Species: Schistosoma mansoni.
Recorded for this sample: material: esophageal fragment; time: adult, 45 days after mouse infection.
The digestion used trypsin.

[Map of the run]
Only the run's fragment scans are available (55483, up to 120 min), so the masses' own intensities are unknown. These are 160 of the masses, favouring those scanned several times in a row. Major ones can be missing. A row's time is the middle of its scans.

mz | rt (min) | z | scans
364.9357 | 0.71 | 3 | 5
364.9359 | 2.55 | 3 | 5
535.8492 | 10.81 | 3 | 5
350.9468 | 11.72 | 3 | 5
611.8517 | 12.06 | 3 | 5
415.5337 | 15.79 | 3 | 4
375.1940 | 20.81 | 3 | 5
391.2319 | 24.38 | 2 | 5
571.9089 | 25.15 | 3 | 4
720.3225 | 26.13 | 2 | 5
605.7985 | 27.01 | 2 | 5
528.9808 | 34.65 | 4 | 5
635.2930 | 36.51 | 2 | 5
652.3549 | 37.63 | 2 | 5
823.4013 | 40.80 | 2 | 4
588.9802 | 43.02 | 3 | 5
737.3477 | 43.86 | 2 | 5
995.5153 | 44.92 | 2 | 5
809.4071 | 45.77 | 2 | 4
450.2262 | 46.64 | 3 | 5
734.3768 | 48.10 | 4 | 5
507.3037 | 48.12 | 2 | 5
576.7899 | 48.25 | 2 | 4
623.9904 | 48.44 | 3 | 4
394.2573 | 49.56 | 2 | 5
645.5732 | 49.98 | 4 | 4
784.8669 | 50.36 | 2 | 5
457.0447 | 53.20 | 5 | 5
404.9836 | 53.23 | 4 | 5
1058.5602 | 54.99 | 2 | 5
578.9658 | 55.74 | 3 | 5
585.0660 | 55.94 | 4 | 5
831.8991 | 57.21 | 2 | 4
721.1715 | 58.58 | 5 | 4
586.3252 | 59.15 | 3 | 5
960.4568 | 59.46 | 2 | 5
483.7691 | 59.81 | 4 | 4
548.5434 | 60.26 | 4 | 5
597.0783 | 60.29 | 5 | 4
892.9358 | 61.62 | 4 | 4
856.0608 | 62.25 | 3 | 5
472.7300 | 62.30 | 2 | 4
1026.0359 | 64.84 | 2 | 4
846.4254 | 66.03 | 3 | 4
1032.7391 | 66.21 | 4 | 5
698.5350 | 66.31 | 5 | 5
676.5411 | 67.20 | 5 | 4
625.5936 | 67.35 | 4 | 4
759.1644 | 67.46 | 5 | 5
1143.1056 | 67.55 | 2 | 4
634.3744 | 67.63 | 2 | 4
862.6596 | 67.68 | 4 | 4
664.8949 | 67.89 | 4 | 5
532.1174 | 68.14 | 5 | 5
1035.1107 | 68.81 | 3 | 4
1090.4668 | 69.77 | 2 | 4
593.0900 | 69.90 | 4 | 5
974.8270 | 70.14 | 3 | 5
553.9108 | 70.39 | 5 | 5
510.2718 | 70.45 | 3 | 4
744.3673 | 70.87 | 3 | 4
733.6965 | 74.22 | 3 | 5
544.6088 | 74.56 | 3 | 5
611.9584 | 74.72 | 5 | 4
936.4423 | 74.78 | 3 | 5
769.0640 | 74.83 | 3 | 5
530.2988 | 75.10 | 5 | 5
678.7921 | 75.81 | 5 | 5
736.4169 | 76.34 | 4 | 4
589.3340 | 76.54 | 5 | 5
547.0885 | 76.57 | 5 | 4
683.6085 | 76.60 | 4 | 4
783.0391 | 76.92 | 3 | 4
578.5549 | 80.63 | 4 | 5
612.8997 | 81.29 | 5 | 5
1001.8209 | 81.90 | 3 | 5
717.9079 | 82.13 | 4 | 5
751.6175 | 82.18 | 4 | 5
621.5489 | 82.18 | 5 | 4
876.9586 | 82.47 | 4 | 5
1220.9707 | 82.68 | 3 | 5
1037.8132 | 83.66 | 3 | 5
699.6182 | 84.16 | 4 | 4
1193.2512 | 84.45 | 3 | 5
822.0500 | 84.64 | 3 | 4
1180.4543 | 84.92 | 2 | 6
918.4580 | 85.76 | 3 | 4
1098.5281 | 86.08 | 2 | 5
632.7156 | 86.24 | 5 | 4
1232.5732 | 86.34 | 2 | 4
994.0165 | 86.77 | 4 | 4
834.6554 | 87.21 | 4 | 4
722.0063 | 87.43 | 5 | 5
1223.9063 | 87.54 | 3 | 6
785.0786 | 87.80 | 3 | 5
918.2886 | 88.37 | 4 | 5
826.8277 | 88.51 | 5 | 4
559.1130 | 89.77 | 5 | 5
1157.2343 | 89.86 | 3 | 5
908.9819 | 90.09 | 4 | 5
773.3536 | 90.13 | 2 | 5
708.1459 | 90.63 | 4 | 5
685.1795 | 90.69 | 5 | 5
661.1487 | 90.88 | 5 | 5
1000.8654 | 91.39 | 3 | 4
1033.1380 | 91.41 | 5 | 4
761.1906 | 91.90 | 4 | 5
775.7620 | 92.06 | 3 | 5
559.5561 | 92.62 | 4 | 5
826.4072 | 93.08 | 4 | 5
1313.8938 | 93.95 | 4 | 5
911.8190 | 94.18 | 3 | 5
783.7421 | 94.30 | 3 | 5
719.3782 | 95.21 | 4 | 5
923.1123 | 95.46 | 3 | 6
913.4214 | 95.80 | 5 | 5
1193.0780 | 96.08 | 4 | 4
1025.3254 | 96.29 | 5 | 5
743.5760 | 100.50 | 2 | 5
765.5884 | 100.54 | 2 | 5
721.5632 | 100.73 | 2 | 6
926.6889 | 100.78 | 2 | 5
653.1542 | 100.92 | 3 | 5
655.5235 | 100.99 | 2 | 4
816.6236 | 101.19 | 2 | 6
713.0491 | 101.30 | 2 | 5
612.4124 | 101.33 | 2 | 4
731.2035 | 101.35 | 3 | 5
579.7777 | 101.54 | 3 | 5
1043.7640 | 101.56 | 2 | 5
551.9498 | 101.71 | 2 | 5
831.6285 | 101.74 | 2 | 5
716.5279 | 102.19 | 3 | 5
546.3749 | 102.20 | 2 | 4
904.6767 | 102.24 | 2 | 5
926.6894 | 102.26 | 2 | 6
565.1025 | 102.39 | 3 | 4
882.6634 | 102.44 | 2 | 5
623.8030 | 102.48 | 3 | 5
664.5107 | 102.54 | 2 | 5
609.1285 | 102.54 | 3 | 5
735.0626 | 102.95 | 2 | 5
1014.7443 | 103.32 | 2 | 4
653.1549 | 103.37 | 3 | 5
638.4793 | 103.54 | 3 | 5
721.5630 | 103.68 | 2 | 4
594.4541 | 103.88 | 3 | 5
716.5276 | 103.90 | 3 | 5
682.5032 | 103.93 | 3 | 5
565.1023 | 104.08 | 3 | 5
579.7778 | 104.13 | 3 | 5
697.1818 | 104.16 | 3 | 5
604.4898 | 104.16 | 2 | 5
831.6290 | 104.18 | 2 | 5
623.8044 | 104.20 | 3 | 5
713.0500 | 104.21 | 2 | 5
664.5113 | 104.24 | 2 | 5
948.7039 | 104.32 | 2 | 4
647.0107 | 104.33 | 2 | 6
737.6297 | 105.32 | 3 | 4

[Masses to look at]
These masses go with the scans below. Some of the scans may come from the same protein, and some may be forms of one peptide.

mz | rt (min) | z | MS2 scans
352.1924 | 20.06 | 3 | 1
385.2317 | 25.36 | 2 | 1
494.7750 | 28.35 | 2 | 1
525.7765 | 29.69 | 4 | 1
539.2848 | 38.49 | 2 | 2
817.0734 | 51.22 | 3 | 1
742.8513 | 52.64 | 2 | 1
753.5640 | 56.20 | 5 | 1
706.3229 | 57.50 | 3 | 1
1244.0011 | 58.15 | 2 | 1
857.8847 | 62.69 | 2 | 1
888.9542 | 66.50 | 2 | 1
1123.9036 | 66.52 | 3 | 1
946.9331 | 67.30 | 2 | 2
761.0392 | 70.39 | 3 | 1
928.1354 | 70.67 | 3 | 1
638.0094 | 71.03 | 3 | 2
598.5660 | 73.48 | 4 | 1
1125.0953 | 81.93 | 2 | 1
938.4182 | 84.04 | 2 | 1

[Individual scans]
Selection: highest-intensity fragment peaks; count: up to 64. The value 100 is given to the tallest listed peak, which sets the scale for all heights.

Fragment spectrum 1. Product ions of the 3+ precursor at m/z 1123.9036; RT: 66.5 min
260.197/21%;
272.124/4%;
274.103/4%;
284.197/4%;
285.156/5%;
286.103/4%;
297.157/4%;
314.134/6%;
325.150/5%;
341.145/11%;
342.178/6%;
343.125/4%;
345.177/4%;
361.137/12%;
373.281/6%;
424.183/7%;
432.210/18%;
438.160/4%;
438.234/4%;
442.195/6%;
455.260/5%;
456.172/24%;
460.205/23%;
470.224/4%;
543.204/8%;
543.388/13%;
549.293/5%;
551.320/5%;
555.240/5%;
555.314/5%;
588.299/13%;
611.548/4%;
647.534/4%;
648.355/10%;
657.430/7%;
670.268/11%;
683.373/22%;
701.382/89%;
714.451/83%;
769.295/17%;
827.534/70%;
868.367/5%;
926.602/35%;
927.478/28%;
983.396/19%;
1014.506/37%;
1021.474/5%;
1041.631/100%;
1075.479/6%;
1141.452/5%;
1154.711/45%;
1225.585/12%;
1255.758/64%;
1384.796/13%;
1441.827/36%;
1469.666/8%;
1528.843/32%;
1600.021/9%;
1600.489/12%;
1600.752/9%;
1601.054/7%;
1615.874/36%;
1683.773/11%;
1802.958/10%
Sequence: STDGVKLPESPDQDVDASSGETIDVLGNGLIIK
ID confidence: high
Marked peaks: y10 = 1041.631, b7 = 701.382, y7 = 714.451, y8 = 827.534, y12 = 1255.758, y11 = 1154.711, b10 = 1014.506, y14 = 1441.827, y16 = 1615.874, y9 = 926.602, y15 = 1528.843, b9 = 927.478, PDQD internal = 456.172, b5 = 460.205, b7-18 = 683.373, y2 = 260.197, a5 = 432.210, y5 = 543.388, y13 = 1384.796, b6 = 588.299, b4 = 361.137, b16 = 1683.773, PDQ internal = 341.145, PDQDVD internal = 670.268, b14 = 1469.666, y6 = 657.430, y3 = 373.281, LGNG internal = 342.178, PES internal = 314.134, b5-18 = 442.195, PDQDV internal = 555.240, LGN internal = 285.156, DGV internal = 272.124, b3-18 = 286.103, b4-18 = 343.125, TDG internal = 274.103, GLI internal = 284.197

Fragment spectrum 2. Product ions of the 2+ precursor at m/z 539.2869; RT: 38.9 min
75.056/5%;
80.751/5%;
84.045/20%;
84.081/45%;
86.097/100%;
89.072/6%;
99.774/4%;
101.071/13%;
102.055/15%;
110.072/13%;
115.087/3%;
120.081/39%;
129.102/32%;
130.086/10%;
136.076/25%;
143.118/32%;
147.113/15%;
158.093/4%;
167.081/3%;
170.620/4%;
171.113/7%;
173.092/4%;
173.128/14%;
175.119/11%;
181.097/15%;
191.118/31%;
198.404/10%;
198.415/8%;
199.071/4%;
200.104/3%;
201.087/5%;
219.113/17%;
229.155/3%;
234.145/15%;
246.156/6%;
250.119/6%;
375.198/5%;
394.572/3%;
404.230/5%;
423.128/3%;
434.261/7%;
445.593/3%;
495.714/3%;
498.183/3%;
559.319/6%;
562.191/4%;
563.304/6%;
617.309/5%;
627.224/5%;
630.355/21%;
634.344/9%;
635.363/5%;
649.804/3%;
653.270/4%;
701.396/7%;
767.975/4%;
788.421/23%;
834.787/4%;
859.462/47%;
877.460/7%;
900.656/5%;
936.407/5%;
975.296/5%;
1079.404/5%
Sequence: AFASAAALEAR
ID confidence: high
Marked peaks: imm(L/I) = 86.097, y9 = 859.462, imm(F) = 120.081, a2 = 191.118, y8 = 788.421, y6 = 630.355, imm(E-18) = 84.045, b2 = 219.113, imm(E) = 102.055, y1 = 175.119, y7 = 701.396, y2 = 246.156, y5 = 559.319, EA internal = 201.087, y3 = 375.198, y1-17 = 158.093, EA-28 internal = 173.092

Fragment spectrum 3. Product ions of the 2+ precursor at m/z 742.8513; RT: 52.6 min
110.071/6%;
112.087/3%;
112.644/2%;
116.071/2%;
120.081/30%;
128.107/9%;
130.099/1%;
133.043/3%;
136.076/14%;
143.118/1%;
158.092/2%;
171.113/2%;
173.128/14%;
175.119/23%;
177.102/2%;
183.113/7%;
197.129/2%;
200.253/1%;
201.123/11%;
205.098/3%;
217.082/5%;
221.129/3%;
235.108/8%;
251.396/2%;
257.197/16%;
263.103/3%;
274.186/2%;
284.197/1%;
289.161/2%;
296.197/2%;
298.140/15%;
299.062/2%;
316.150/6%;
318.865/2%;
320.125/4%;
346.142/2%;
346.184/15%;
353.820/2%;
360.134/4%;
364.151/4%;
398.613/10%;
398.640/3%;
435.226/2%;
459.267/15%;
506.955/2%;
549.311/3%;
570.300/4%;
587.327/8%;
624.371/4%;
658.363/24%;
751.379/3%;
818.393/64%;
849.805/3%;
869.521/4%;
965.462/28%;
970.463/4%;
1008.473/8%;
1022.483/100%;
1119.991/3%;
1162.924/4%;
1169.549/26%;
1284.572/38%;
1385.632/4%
Sequence: VTDFGFC[+57.0215]AQLGNR
ID confidence: high
Marked peaks: y9 = 1022.483, y7 = 818.393, y11 = 1284.572, imm(F) = 120.081, y8 = 965.462, y10 = 1169.549, y6 = 658.363, y1 = 175.119, b3-18 = 298.140, y3 = 346.184, y4 = 459.267, a2 = 173.128, b2 = 201.123, y5 = 587.327, DF-28 internal = 235.108, b2-18 = 183.113, b3 = 316.150, TD internal = 217.082, y5-17 = 570.300, y12 = 1385.632, TDF internal = 364.151, DFG internal = 320.125, C[+57.0215]AQ internal = 360.134, imm(C(cam)) = 133.043, FG internal = 205.098, imm(R-17) = 112.087, DF internal = 263.103, y1-17 = 158.092, FG-28 internal = 177.102, LG internal = 171.113, TDF-18 internal = 346.142, y2 = 289.161, LG-28 internal = 143.118

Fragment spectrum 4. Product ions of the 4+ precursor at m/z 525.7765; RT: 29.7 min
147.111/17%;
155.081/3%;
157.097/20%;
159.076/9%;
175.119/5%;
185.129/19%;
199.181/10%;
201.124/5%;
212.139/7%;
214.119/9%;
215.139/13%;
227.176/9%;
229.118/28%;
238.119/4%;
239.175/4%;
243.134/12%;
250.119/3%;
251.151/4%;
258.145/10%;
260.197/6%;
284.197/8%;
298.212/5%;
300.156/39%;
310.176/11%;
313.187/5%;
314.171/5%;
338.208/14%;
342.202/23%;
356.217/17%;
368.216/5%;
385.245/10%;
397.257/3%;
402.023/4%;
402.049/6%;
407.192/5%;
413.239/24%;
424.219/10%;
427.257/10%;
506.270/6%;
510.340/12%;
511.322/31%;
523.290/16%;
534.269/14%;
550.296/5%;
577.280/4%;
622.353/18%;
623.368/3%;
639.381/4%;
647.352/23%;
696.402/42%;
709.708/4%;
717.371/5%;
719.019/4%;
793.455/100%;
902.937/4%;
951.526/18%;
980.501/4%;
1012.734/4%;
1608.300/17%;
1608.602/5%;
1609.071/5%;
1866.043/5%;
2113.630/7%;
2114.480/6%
Sequence: KGLGGETRPSHGDSVVVNYK
ID confidence: fairly high
Marked peaks: y5 = 622.353, y1 = 147.111, y4 = 523.290, y2 = 310.176, y3 = 424.219, y3-17 = 407.192, y9 = 980.501
Looks chimeric with: VGTPGELHIK (2+, m/z 525.80): b2 = 157.097, b3 = 258.145, y2 = 260.197, y3 = 397.257, y4 = 510.340, y5 = 639.381, y6 = 696.402, y7 = 793.455, y9 = 951.526

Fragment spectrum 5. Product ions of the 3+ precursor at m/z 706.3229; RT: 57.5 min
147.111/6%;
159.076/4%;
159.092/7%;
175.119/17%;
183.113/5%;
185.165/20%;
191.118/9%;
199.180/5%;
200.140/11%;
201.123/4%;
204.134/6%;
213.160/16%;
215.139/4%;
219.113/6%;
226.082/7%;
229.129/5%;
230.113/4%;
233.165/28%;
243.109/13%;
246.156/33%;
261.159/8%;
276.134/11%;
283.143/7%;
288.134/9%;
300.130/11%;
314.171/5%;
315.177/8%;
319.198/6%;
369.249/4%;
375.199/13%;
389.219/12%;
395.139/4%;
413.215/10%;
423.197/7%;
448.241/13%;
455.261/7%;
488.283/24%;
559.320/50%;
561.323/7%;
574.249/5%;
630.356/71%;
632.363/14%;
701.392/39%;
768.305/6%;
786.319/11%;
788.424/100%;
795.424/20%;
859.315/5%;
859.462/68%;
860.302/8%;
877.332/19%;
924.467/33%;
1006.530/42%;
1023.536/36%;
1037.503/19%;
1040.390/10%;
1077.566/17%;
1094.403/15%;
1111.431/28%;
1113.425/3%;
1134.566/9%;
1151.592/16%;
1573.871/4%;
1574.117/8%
Compared with scan 2, this peptide measures about 1039.39 Da heavier. The peaks in common include that scan's y1, y2, y3, y5, y6, y7, y8 and y9.
Sequence: NQGIC[+57.0215]GSC[+57.0215]YAFASAAALEAR
ID confidence: high
Marked peaks: y8 = 788.424, y6 = 630.356, y9 = 859.462, y5 = 559.320, y10 = 1006.530, y7 = 701.392, y2 = 246.156, b10 = 1111.431, y4 = 488.283, b8 = 877.332, y11 = 1077.566, y1 = 175.119, b10-17 = 1094.403, y3 = 375.199, b2 = 243.109, b3 = 300.130, b4 = 413.215, b9 = 1040.390, AF-28 internal = 191.118, b8-17 = 860.302, b2-17 = 226.082, AF internal = 219.113, b8-18 = 859.315, ALE internal = 314.171, y2-17 = 229.129, ASA internal = 230.113, AS internal = 159.076, C[+57.0215]YA internal = 395.139

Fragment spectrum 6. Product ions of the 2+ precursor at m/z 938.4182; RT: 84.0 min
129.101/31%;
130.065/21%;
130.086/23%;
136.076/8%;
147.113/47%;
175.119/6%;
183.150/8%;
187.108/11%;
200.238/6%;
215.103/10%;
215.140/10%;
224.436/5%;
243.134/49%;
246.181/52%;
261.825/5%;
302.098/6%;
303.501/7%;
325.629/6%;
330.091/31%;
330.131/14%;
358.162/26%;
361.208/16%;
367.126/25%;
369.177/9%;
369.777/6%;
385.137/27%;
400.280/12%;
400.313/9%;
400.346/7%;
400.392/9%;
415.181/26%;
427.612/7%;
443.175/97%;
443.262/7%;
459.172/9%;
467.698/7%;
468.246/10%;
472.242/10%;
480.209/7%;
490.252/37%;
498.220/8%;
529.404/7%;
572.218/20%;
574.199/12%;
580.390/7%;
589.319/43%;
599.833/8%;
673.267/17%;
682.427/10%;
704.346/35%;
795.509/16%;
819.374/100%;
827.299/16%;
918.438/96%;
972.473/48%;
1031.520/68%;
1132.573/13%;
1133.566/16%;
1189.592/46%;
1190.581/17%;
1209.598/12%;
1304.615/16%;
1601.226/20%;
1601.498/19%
Sequence: C[+39.9949]WLEDGTLVDDVEDVK
ID confidence: medium
Marked peaks: y7 = 819.374, b3 = 443.175, y8 = 918.438, y9 = 1031.520, y2 = 246.181, LE internal = 243.134, y1 = 147.113, y11 = 1189.592, y5 = 589.319, y4 = 490.252, y6 = 704.346, b2 = 330.091, y1-18 = 129.101, LED internal = 358.162, a3 = 415.181, y1-17 = 130.086, b4 = 572.218, y3 = 361.208, y12 = 1304.615, y10 isotope = 1133.566, b7-18 = 827.299, VDD internal = 330.131, y10 = 1132.573, VD-28 internal = 187.108, TL internal = 215.140, VD internal = 215.103, y4-18 = 472.242, DDVE internal = 459.172, a2 = 302.098

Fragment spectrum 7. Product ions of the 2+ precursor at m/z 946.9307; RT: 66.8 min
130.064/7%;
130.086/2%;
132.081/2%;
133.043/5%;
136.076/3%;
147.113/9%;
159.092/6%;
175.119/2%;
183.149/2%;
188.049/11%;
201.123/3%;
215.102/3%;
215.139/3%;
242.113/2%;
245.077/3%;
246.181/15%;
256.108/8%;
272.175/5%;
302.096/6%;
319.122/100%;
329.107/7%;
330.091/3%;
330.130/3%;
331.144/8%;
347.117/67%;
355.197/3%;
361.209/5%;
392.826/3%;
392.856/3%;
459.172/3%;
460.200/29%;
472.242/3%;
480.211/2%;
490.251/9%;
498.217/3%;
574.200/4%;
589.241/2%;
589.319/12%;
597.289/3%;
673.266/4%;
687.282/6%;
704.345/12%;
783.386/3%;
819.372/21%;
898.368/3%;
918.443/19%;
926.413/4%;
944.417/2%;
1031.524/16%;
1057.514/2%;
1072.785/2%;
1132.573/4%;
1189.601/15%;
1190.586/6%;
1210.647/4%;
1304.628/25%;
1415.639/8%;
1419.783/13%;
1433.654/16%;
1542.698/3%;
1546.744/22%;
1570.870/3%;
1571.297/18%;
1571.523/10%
Sequence: C[+57.0215]WLEDGTLVDDVEDVK
ID confidence: high
Marked peaks: a2 = 319.122, b2 = 347.117, b3 = 460.200, y12 = 1304.628, y14 = 1546.744, y7 = 819.372, y8 = 918.443, y9 = 1031.524, y13 = 1433.654, y2 = 246.181, y11 = 1189.601, y5 = 589.319, y6 = 704.345, y1 = 147.113, y4 = 490.251, b2-18 = 329.107, EDG internal = 302.096, imm(W) = 159.092, y3 = 361.209, a1 = 133.043, y10 = 1132.573, TL internal = 215.139, y4-18 = 472.242, VD internal = 215.102, DDVE internal = 459.172, ED internal = 245.077, VDD internal = 330.130, b4 = 589.241, y1-17 = 130.086

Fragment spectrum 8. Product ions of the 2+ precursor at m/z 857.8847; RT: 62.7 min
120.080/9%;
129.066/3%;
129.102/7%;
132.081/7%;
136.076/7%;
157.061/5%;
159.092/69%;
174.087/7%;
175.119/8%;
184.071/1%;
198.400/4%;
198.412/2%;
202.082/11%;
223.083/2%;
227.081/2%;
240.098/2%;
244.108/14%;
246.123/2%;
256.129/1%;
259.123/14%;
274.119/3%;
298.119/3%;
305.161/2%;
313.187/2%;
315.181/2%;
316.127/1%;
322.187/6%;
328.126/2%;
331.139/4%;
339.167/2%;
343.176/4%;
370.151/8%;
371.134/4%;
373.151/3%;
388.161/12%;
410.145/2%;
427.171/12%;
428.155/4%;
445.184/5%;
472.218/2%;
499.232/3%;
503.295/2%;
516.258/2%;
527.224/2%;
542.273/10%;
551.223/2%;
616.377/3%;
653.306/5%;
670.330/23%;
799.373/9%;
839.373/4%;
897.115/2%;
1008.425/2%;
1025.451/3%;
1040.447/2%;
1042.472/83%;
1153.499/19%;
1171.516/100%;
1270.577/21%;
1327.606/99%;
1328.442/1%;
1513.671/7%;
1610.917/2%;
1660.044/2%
Sequence: NSWGVEWGEQGYFR
ID confidence: high
Marked peaks: y9 = 1171.516, y11 = 1327.606, y8 = 1042.472, imm(W) = 159.092, y5 = 670.330, y10 = 1270.577, y9-18 = 1153.499, WG internal = 244.108, b3 = 388.161, b4-18 = 427.171, b2 = 202.082, y4 = 542.273, y6 = 799.373, imm(F) = 120.080, y1 = 175.119, b3-18 = 370.151, a2 = 174.087, imm(Y) = 136.076, y2 = 322.187, b4 = 445.184, y5-17 = 653.306, SWG internal = 331.139, y7-17 = 839.373, WGV internal = 343.176, b4-17 = 428.155, b3-17 = 371.134, SW internal = 274.119, EWG internal = 373.151, y8-17 = 1025.451, EW-18 internal = 298.119, SW-28 internal = 246.123, WGVE internal = 472.218, b5-17 = 527.224, y2-17 = 305.161, EW internal = 316.127, b2-18 = 184.071

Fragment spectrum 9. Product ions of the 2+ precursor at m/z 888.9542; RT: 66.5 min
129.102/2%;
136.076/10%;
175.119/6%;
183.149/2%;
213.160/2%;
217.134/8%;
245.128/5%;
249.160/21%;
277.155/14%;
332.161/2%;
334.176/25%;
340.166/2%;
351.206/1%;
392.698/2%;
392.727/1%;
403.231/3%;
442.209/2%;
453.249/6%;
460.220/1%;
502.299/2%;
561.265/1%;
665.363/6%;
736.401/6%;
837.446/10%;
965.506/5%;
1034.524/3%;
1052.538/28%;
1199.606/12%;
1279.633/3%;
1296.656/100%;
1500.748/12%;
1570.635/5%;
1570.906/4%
Sequence: IYGFPFSQTAYVVER
ID confidence: high
Marked peaks: y11 = 1296.656, y9 = 1052.538, b3 = 334.176, a2 = 249.160, b2 = 277.155, y10 = 1199.606, y13 = 1500.748, y7 = 837.446, imm(Y) = 136.076, FP-28 internal = 217.134, y6 = 736.401, y1 = 175.119, y5 = 665.363, y8 = 965.506, FP internal = 245.128, y9-18 = 1034.524, y11-17 = 1279.633, y3 = 403.231, PFS internal = 332.161, y4 = 502.299, PFSQ internal = 460.220, PFSQT internal = 561.265

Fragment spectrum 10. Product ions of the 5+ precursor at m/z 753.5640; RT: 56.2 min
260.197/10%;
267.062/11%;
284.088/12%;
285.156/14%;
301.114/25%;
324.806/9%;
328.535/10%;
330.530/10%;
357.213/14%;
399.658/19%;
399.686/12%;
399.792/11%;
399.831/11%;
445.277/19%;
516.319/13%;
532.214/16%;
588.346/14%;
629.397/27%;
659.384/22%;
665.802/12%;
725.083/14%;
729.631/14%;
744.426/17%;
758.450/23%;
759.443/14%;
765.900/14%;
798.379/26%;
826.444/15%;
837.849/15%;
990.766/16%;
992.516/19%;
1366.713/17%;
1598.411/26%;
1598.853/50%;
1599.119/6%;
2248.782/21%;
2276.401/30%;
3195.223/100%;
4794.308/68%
Sequence: not identified

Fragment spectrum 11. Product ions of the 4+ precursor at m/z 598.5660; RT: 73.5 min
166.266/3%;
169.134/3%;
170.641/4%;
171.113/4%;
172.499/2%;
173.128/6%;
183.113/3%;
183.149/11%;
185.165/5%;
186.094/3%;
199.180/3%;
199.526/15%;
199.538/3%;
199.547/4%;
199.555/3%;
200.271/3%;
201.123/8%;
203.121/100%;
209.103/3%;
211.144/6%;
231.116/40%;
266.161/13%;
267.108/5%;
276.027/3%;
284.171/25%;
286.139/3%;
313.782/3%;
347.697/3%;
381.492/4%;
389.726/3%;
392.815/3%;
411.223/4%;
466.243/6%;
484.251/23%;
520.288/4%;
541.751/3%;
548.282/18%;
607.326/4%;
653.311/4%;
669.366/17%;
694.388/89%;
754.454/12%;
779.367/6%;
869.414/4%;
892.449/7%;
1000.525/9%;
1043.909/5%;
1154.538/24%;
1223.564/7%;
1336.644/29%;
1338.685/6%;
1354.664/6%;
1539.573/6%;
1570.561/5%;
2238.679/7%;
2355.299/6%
Sequence: MVLGDGDIIHAFDLSIPLAEHK
ID confidence: low
Marked peaks: a2 = 203.121, y6 = 694.388, b2 = 231.116, y2 = 284.171, y4 = 484.251, PLAEH internal = 548.282, y2-18 = 266.161, IP-28 internal = 183.149, LS internal = 201.123, IP internal = 211.144, y4-18 = 466.243, LS-28 internal = 173.128, EH internal = 267.108, LG internal = 171.113, PLAE internal = 411.223, y6^2+ = 347.697, LGD internal = 286.139, HA internal = 209.103, LS-18 internal = 183.113

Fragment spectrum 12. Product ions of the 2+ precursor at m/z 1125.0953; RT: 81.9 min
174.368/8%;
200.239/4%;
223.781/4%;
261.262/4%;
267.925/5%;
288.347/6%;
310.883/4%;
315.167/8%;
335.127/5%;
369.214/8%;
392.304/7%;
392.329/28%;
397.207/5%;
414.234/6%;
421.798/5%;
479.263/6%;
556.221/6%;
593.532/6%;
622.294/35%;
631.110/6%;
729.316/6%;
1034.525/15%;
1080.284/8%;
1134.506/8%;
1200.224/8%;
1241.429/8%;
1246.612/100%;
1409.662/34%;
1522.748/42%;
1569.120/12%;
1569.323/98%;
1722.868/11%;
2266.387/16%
Sequence: QSVVISLLYPDIAIDEFGNR
ID confidence: fairly high
Marked peaks: y11 = 1246.612, y13 = 1522.748, y5 = 622.294, y12 = 1409.662, y9 = 1034.525, y15 = 1722.868, b3 = 315.167, b4 = 414.234, b4-17 = 397.207

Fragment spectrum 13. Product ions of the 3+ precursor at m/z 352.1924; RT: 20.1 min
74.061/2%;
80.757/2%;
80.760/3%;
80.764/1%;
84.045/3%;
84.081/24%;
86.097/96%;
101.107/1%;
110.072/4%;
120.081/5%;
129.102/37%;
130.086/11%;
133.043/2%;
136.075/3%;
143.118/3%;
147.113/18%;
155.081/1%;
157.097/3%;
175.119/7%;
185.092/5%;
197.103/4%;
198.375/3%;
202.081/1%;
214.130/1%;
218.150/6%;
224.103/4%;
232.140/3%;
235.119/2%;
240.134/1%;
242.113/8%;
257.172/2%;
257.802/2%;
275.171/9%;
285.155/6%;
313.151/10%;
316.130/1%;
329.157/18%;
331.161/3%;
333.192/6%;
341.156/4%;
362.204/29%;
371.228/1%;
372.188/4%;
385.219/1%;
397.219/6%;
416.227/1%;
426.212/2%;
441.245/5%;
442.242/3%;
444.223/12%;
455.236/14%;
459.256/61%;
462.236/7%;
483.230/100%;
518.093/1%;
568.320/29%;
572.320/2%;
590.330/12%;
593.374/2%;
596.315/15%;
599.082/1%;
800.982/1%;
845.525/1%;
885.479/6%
Sequence: GRDPGIPSGAK
ID confidence: high
Marked peaks: b5 = 483.230, imm(L/I) = 86.097, y5 = 459.256, y1-18 = 129.102, a6 = 568.320, y4 = 362.204, imm(K-17) = 84.081, b3 = 329.157, y1 = 147.113, b6 = 596.315, a5 = 455.236, y1-17 = 130.086, PSGA internal = 313.151, y3 = 275.171, PSG internal = 242.113, y2 = 218.150, y5-18 = 441.245, PS internal = 185.092, PSG-18 internal = 224.103, b2-17 = 197.103, PS-28 internal = 157.097, y1^2+ = 74.061, b4 = 426.212, imm(K) = 101.107, PG internal = 155.081, b2 = 214.130

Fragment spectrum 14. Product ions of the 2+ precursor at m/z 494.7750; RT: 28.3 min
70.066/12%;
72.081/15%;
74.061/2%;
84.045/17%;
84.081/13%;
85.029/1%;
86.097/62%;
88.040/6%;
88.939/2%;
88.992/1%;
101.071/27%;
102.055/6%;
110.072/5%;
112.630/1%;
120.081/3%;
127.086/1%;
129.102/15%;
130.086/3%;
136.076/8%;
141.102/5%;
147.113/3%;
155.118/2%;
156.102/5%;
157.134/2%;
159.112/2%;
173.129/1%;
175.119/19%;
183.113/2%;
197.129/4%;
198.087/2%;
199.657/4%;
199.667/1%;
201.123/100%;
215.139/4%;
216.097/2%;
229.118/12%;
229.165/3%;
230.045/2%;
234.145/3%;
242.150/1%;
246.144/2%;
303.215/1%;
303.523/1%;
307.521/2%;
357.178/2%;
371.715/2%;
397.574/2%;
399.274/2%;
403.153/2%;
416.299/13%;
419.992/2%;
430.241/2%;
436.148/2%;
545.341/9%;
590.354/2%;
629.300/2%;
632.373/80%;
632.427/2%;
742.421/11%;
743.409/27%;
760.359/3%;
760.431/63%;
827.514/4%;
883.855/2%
Sequence: DIQSELKR
ID confidence: high
Marked peaks: a2 = 201.123, y5 = 632.373, y6 = 760.431, imm(L/I) = 86.097, y6-17 = 743.409, imm(Q) = 101.071, y1 = 175.119, imm(E-18) = 84.045, y3 = 416.299, imm(K-17) = 84.081, b2 = 229.118, y6-18 = 742.421, y4 = 545.341, imm(E) = 102.055, a1 = 88.040, b3 = 357.178, QS internal = 216.097, y6-18^2+ = 371.715, y3-17 = 399.274, QS-18 internal = 198.087, y2 = 303.215, IQ internal = 242.150

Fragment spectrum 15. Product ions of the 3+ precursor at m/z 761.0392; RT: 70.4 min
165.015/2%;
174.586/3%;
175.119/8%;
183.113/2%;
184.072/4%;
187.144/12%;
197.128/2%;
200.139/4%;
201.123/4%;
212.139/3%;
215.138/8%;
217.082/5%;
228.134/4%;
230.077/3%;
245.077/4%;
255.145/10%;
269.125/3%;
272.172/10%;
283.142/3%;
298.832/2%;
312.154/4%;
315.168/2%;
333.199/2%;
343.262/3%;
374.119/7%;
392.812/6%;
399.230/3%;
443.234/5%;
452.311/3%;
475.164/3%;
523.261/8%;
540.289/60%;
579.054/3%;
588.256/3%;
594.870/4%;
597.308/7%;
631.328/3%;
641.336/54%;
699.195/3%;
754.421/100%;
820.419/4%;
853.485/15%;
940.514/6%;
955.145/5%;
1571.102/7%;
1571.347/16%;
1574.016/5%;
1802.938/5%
Sequence: LTDEEFYSELNSVITPGNPR
ID confidence: high
Marked peaks: y7 = 754.421, y5 = 540.289, y6 = 641.336, y8 = 853.485, a2 = 187.144, y2-17 = 255.145, y2 = 272.172, b2 = 215.138, y1 = 175.119, y5-17 = 523.261, DEE internal = 374.119, y9 = 940.514, TD internal = 217.082, y4 = 443.234, DE internal = 245.077, LN internal = 228.134, LN-28 internal = 200.139, b3-18 = 312.154, b5 = 588.256, TDEE internal = 475.164, PGN internal = 269.125, LNS internal = 315.168, b2-18 = 197.128

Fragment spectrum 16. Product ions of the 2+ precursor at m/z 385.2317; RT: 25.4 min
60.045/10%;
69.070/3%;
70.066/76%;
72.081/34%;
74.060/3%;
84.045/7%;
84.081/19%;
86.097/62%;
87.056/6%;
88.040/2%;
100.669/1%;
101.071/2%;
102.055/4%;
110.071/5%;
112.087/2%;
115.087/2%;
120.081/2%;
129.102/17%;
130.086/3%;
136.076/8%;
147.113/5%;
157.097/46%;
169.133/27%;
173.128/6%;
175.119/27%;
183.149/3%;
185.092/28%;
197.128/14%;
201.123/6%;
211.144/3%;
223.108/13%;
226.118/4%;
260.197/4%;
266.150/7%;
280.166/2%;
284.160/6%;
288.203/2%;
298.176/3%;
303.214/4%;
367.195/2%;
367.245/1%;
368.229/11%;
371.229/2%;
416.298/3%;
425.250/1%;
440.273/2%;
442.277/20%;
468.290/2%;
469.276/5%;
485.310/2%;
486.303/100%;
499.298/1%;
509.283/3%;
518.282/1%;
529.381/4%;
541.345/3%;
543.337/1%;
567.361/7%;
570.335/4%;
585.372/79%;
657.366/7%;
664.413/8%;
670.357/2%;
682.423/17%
Sequence: SPVTPIR
ID confidence: high
Marked peaks: y4 = 486.303, y5 = 585.372, imm(P) = 70.066, imm(L/I) = 86.097, a2 = 157.097, imm(V) = 72.081, b2 = 185.092, y1 = 175.119, PV-28 internal = 169.133, y6 = 682.423, PV internal = 197.128, y3-17 = 368.229, a1 = 60.045, y6-18 = 664.413, b3-18 = 266.150, y5-18 = 567.361, VT internal = 201.123, b3 = 284.160, VT-28 internal = 173.128, y4-17 = 469.276, PVT internal = 298.176, PI internal = 211.144, imm(T) = 74.060, PI-28 internal = 183.149, imm(R-17) = 112.087, y2 = 288.203, b4-18 = 367.195, PVT-18 internal = 280.166, y4-18 = 468.290, y3-18 = 367.245

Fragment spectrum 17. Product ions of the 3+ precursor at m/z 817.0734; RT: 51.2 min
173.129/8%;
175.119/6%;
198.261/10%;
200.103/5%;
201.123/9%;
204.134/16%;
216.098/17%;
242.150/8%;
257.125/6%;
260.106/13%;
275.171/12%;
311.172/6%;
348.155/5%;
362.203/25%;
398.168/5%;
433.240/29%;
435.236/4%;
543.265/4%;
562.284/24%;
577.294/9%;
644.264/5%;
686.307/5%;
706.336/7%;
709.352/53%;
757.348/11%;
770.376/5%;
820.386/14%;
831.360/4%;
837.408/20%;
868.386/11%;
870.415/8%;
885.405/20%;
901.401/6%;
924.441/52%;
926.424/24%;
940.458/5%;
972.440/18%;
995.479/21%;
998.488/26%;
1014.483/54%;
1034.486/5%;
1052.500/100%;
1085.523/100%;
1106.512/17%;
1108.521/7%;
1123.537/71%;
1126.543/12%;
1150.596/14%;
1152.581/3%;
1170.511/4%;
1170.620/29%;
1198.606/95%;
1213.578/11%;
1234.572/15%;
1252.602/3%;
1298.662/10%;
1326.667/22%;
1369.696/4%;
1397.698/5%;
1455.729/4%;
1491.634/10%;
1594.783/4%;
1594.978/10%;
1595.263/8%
Sequence: LSQLDDRADALQAGASQFEASAGK
ID confidence: high
Marked peaks: y11 = 1052.500, b10 = 1085.523, b11 = 1198.606, y12 = 1123.537, b9 = 1014.483, y7 = 709.352, y9 = 924.441, y5 = 433.240, y4 = 362.203, y6 = 562.284, b12 = 1326.667, y10 = 995.479, y8 = 837.408, y12-17 = 1106.512, SQ internal = 216.098, y2 = 204.134, y13-17 = 1234.572, y8-17 = 820.386, y3 = 275.171, a12 = 1298.662, b2 = 201.123, QL internal = 242.150, a2 = 173.129, b3-18 = 311.172, QAG internal = 257.125, b13 = 1397.698, QA internal = 200.103, y11-18 = 1034.486, FEA internal = 348.155, b10^2+ = 543.265, b16-18 = 1594.783

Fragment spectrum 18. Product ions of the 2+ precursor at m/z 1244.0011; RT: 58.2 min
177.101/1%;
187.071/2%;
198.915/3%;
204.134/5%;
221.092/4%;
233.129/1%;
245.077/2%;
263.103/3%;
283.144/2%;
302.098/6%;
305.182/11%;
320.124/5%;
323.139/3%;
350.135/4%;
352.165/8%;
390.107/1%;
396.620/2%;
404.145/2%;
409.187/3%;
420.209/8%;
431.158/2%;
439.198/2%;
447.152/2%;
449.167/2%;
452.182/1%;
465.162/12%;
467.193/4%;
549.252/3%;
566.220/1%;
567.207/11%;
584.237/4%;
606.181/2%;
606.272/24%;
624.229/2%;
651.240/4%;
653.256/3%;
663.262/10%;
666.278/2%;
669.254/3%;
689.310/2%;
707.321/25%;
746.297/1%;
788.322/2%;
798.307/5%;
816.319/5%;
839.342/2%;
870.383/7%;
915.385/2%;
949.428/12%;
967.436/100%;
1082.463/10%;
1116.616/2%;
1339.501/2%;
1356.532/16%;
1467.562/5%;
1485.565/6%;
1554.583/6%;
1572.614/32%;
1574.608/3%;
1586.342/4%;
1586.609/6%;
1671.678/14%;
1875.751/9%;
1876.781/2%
Sequence: YGEDFGFVSENC[+57.0215]DPYTGEDTGK
ID confidence: high
Marked peaks: y9 = 967.436, y14 = 1572.614, y7 = 707.321, y6 = 606.272, y12 = 1356.532, y15 = 1671.678, y9-18 = 949.428, b4 = 465.162, y3 = 305.182, y10 = 1082.463, PYTGED internal = 663.262, y4 = 420.209, FGF internal = 352.165, y8 = 870.383, GED internal = 302.098, y2 = 204.134, b7 = 816.319, b7-18 = 798.307, DFG internal = 320.124, y13-18 = 1467.562, b3 = 350.135, b2 = 221.092, DFGF internal = 467.193, b6-18 = 651.240, DF internal = 263.103, y5 = 549.252, b6 = 669.254, b4-18 = 447.152, y7-18 = 689.310, GE internal = 187.071, GEDF internal = 449.167, ED internal = 245.077, y12-17 = 1339.501, b8 = 915.385, a7 = 788.322, NC[+57.0215]D internal = 390.107

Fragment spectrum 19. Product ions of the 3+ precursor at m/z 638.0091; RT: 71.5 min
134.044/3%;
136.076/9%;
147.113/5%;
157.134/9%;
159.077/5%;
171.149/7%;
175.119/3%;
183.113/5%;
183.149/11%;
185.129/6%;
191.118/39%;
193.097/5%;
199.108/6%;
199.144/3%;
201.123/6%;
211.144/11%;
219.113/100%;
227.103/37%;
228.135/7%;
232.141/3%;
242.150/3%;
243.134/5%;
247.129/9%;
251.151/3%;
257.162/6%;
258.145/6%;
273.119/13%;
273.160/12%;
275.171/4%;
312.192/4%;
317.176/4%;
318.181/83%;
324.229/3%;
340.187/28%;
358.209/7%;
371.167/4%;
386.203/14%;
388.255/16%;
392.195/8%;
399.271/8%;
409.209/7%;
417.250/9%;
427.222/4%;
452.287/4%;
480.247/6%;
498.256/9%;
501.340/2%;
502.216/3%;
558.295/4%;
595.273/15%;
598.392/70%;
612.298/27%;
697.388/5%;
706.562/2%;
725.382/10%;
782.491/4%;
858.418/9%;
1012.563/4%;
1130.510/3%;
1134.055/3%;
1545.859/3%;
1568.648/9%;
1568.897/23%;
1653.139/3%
Sequence: ALLEMNEVDDAIPILQK
ID confidence: high
Marked peaks: y5 = 598.392, y3 = 388.255, a2 = 157.134, b2 = 185.129, y2-17 = 258.145, y2-18 = 257.162, y1 = 147.113, y2 = 275.171, b5 = 558.295, y9 = 1012.563, b10 = 1130.510, y4 = 501.340

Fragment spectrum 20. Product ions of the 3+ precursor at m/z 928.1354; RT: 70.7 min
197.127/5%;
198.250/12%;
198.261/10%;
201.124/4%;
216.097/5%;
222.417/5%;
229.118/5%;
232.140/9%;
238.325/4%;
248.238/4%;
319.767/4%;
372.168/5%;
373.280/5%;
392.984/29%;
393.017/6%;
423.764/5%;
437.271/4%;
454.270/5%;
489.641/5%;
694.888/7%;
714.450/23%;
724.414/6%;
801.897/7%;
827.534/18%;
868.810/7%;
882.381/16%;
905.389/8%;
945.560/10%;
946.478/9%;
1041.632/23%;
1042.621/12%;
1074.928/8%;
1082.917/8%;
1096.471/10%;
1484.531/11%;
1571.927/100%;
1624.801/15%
Compared with scan 1, this peptide measures about 587.30 Da lighter. The peaks in common include that scan's y3, y7, y8 and y10. Moved by the same mass: scan 1's b14 to 882.381 (b8 here), b16 to 1096.471 (b10 here).
Sequence: LPESPDQDVDASSGETIDVLGNGLIIK
ID confidence: low
Marked peaks: y7 = 714.450, y10 = 1041.632, y8 = 827.534, b8 = 882.381, b10 = 1096.471, y3 = 373.280

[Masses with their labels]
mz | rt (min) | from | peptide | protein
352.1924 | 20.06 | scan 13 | GRDPGIPSGAK | peptidylprolyl isomerase (A0A3Q0KES4)
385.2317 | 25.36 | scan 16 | SPVTPIR | Dipeptidyl peptidase 1 (G4VG42)
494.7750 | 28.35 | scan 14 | DIQSELKR | Dynein light intermediate chain (A0A3Q0KLQ5)
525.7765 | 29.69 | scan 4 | KGLGGETRPSHGDSVVVNYK | peptidylprolyl isomerase (A0A3Q0KES4)
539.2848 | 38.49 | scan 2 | AFASAAALEAR | Dipeptidyl peptidase 1 (G4VG42)
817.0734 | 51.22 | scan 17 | LSQLDDRADALQAGASQFEASAGK | Synaptobrevin, putative/Pfam:PF00957 (A0A3Q0KKK3)
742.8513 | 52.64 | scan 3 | VTDFGFC[+57.0215]AQLGNR | non-specific serine/threonine protein kinase (G4VIN1)
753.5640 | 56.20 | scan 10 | no label | -
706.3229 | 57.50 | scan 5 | NQGIC[+57.0215]GSC[+57.0215]YAFASAAALEAR | Dipeptidyl peptidase 1 (G4VG42)
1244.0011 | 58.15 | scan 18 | YGEDFGFVSENC[+57.0215]DPYTGEDTGK | Dipeptidyl peptidase 1 (G4VG42)
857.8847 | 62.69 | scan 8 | NSWGVEWGEQGYFR | Dipeptidyl peptidase 1 (G4VG42)
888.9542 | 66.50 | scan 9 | IYGFPFSQTAYVVER | Dynein light intermediate chain (A0A3Q0KLQ5)
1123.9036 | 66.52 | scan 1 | STDGVKLPESPDQDVDASSGETIDVLGNGLIIK | peptidylprolyl isomerase (A0A3Q0KES4)
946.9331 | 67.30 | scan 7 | C[+57.0215]WLEDGTLVDDVEDVK | peptidylprolyl isomerase (A0A3Q0KES4)
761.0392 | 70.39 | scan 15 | LTDEEFYSELNSVITPGNPR | non-specific serine/threonine protein kinase (G4VIN1)
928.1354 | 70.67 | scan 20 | LPESPDQDVDASSGETIDVLGNGLIIK (uncertain) | peptidylprolyl isomerase (A0A3Q0KES4), if the peptide is right
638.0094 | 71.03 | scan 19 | ALLEMNEVDDAIPILQK | peptidylprolyl isomerase (A0A3Q0KES4)
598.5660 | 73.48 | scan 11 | MVLGDGDIIHAFDLSIPLAEHK (uncertain) | peptidylprolyl isomerase (A0A3Q0KES4), if the peptide is right
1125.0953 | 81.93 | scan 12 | QSVVISLLYPDIAIDEFGNR | Dipeptidyl peptidase 1 (G4VG42)
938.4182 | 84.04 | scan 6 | C[+39.9949]WLEDGTLVDDVEDVK (uncertain) | peptidylprolyl isomerase (A0A3Q0KES4), if the peptide is right

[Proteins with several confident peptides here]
- Scans 1, 4, 7, 13 and 19: 5 peptides of peptidylprolyl isomerase (A0A3Q0KES4). These scans cover residues 34-66, 71-106, 145-155 and 286-302 of its 394 residues. Scans 6, 11 and 20 may belong here too.
- Scans 2, 5, 8, 12, 16 and 18: 6 peptides of Dipeptidyl peptidase 1 (G4VG42). These scans cover residues 54-73, 234-260, 300-321 and 421-434 of its 455 residues.
- Scans 3 and 15: 2 peptides of non-specific serine/threonine protein kinase (G4VIN1). These scans cover residues 168-187 and 327-339 of its 467 residues.
- Scans 9 and 14: 2 peptides of Dynein light intermediate chain (A0A3Q0KLQ5). These scans cover residues 327-341 and 530-537 of its 592 residues.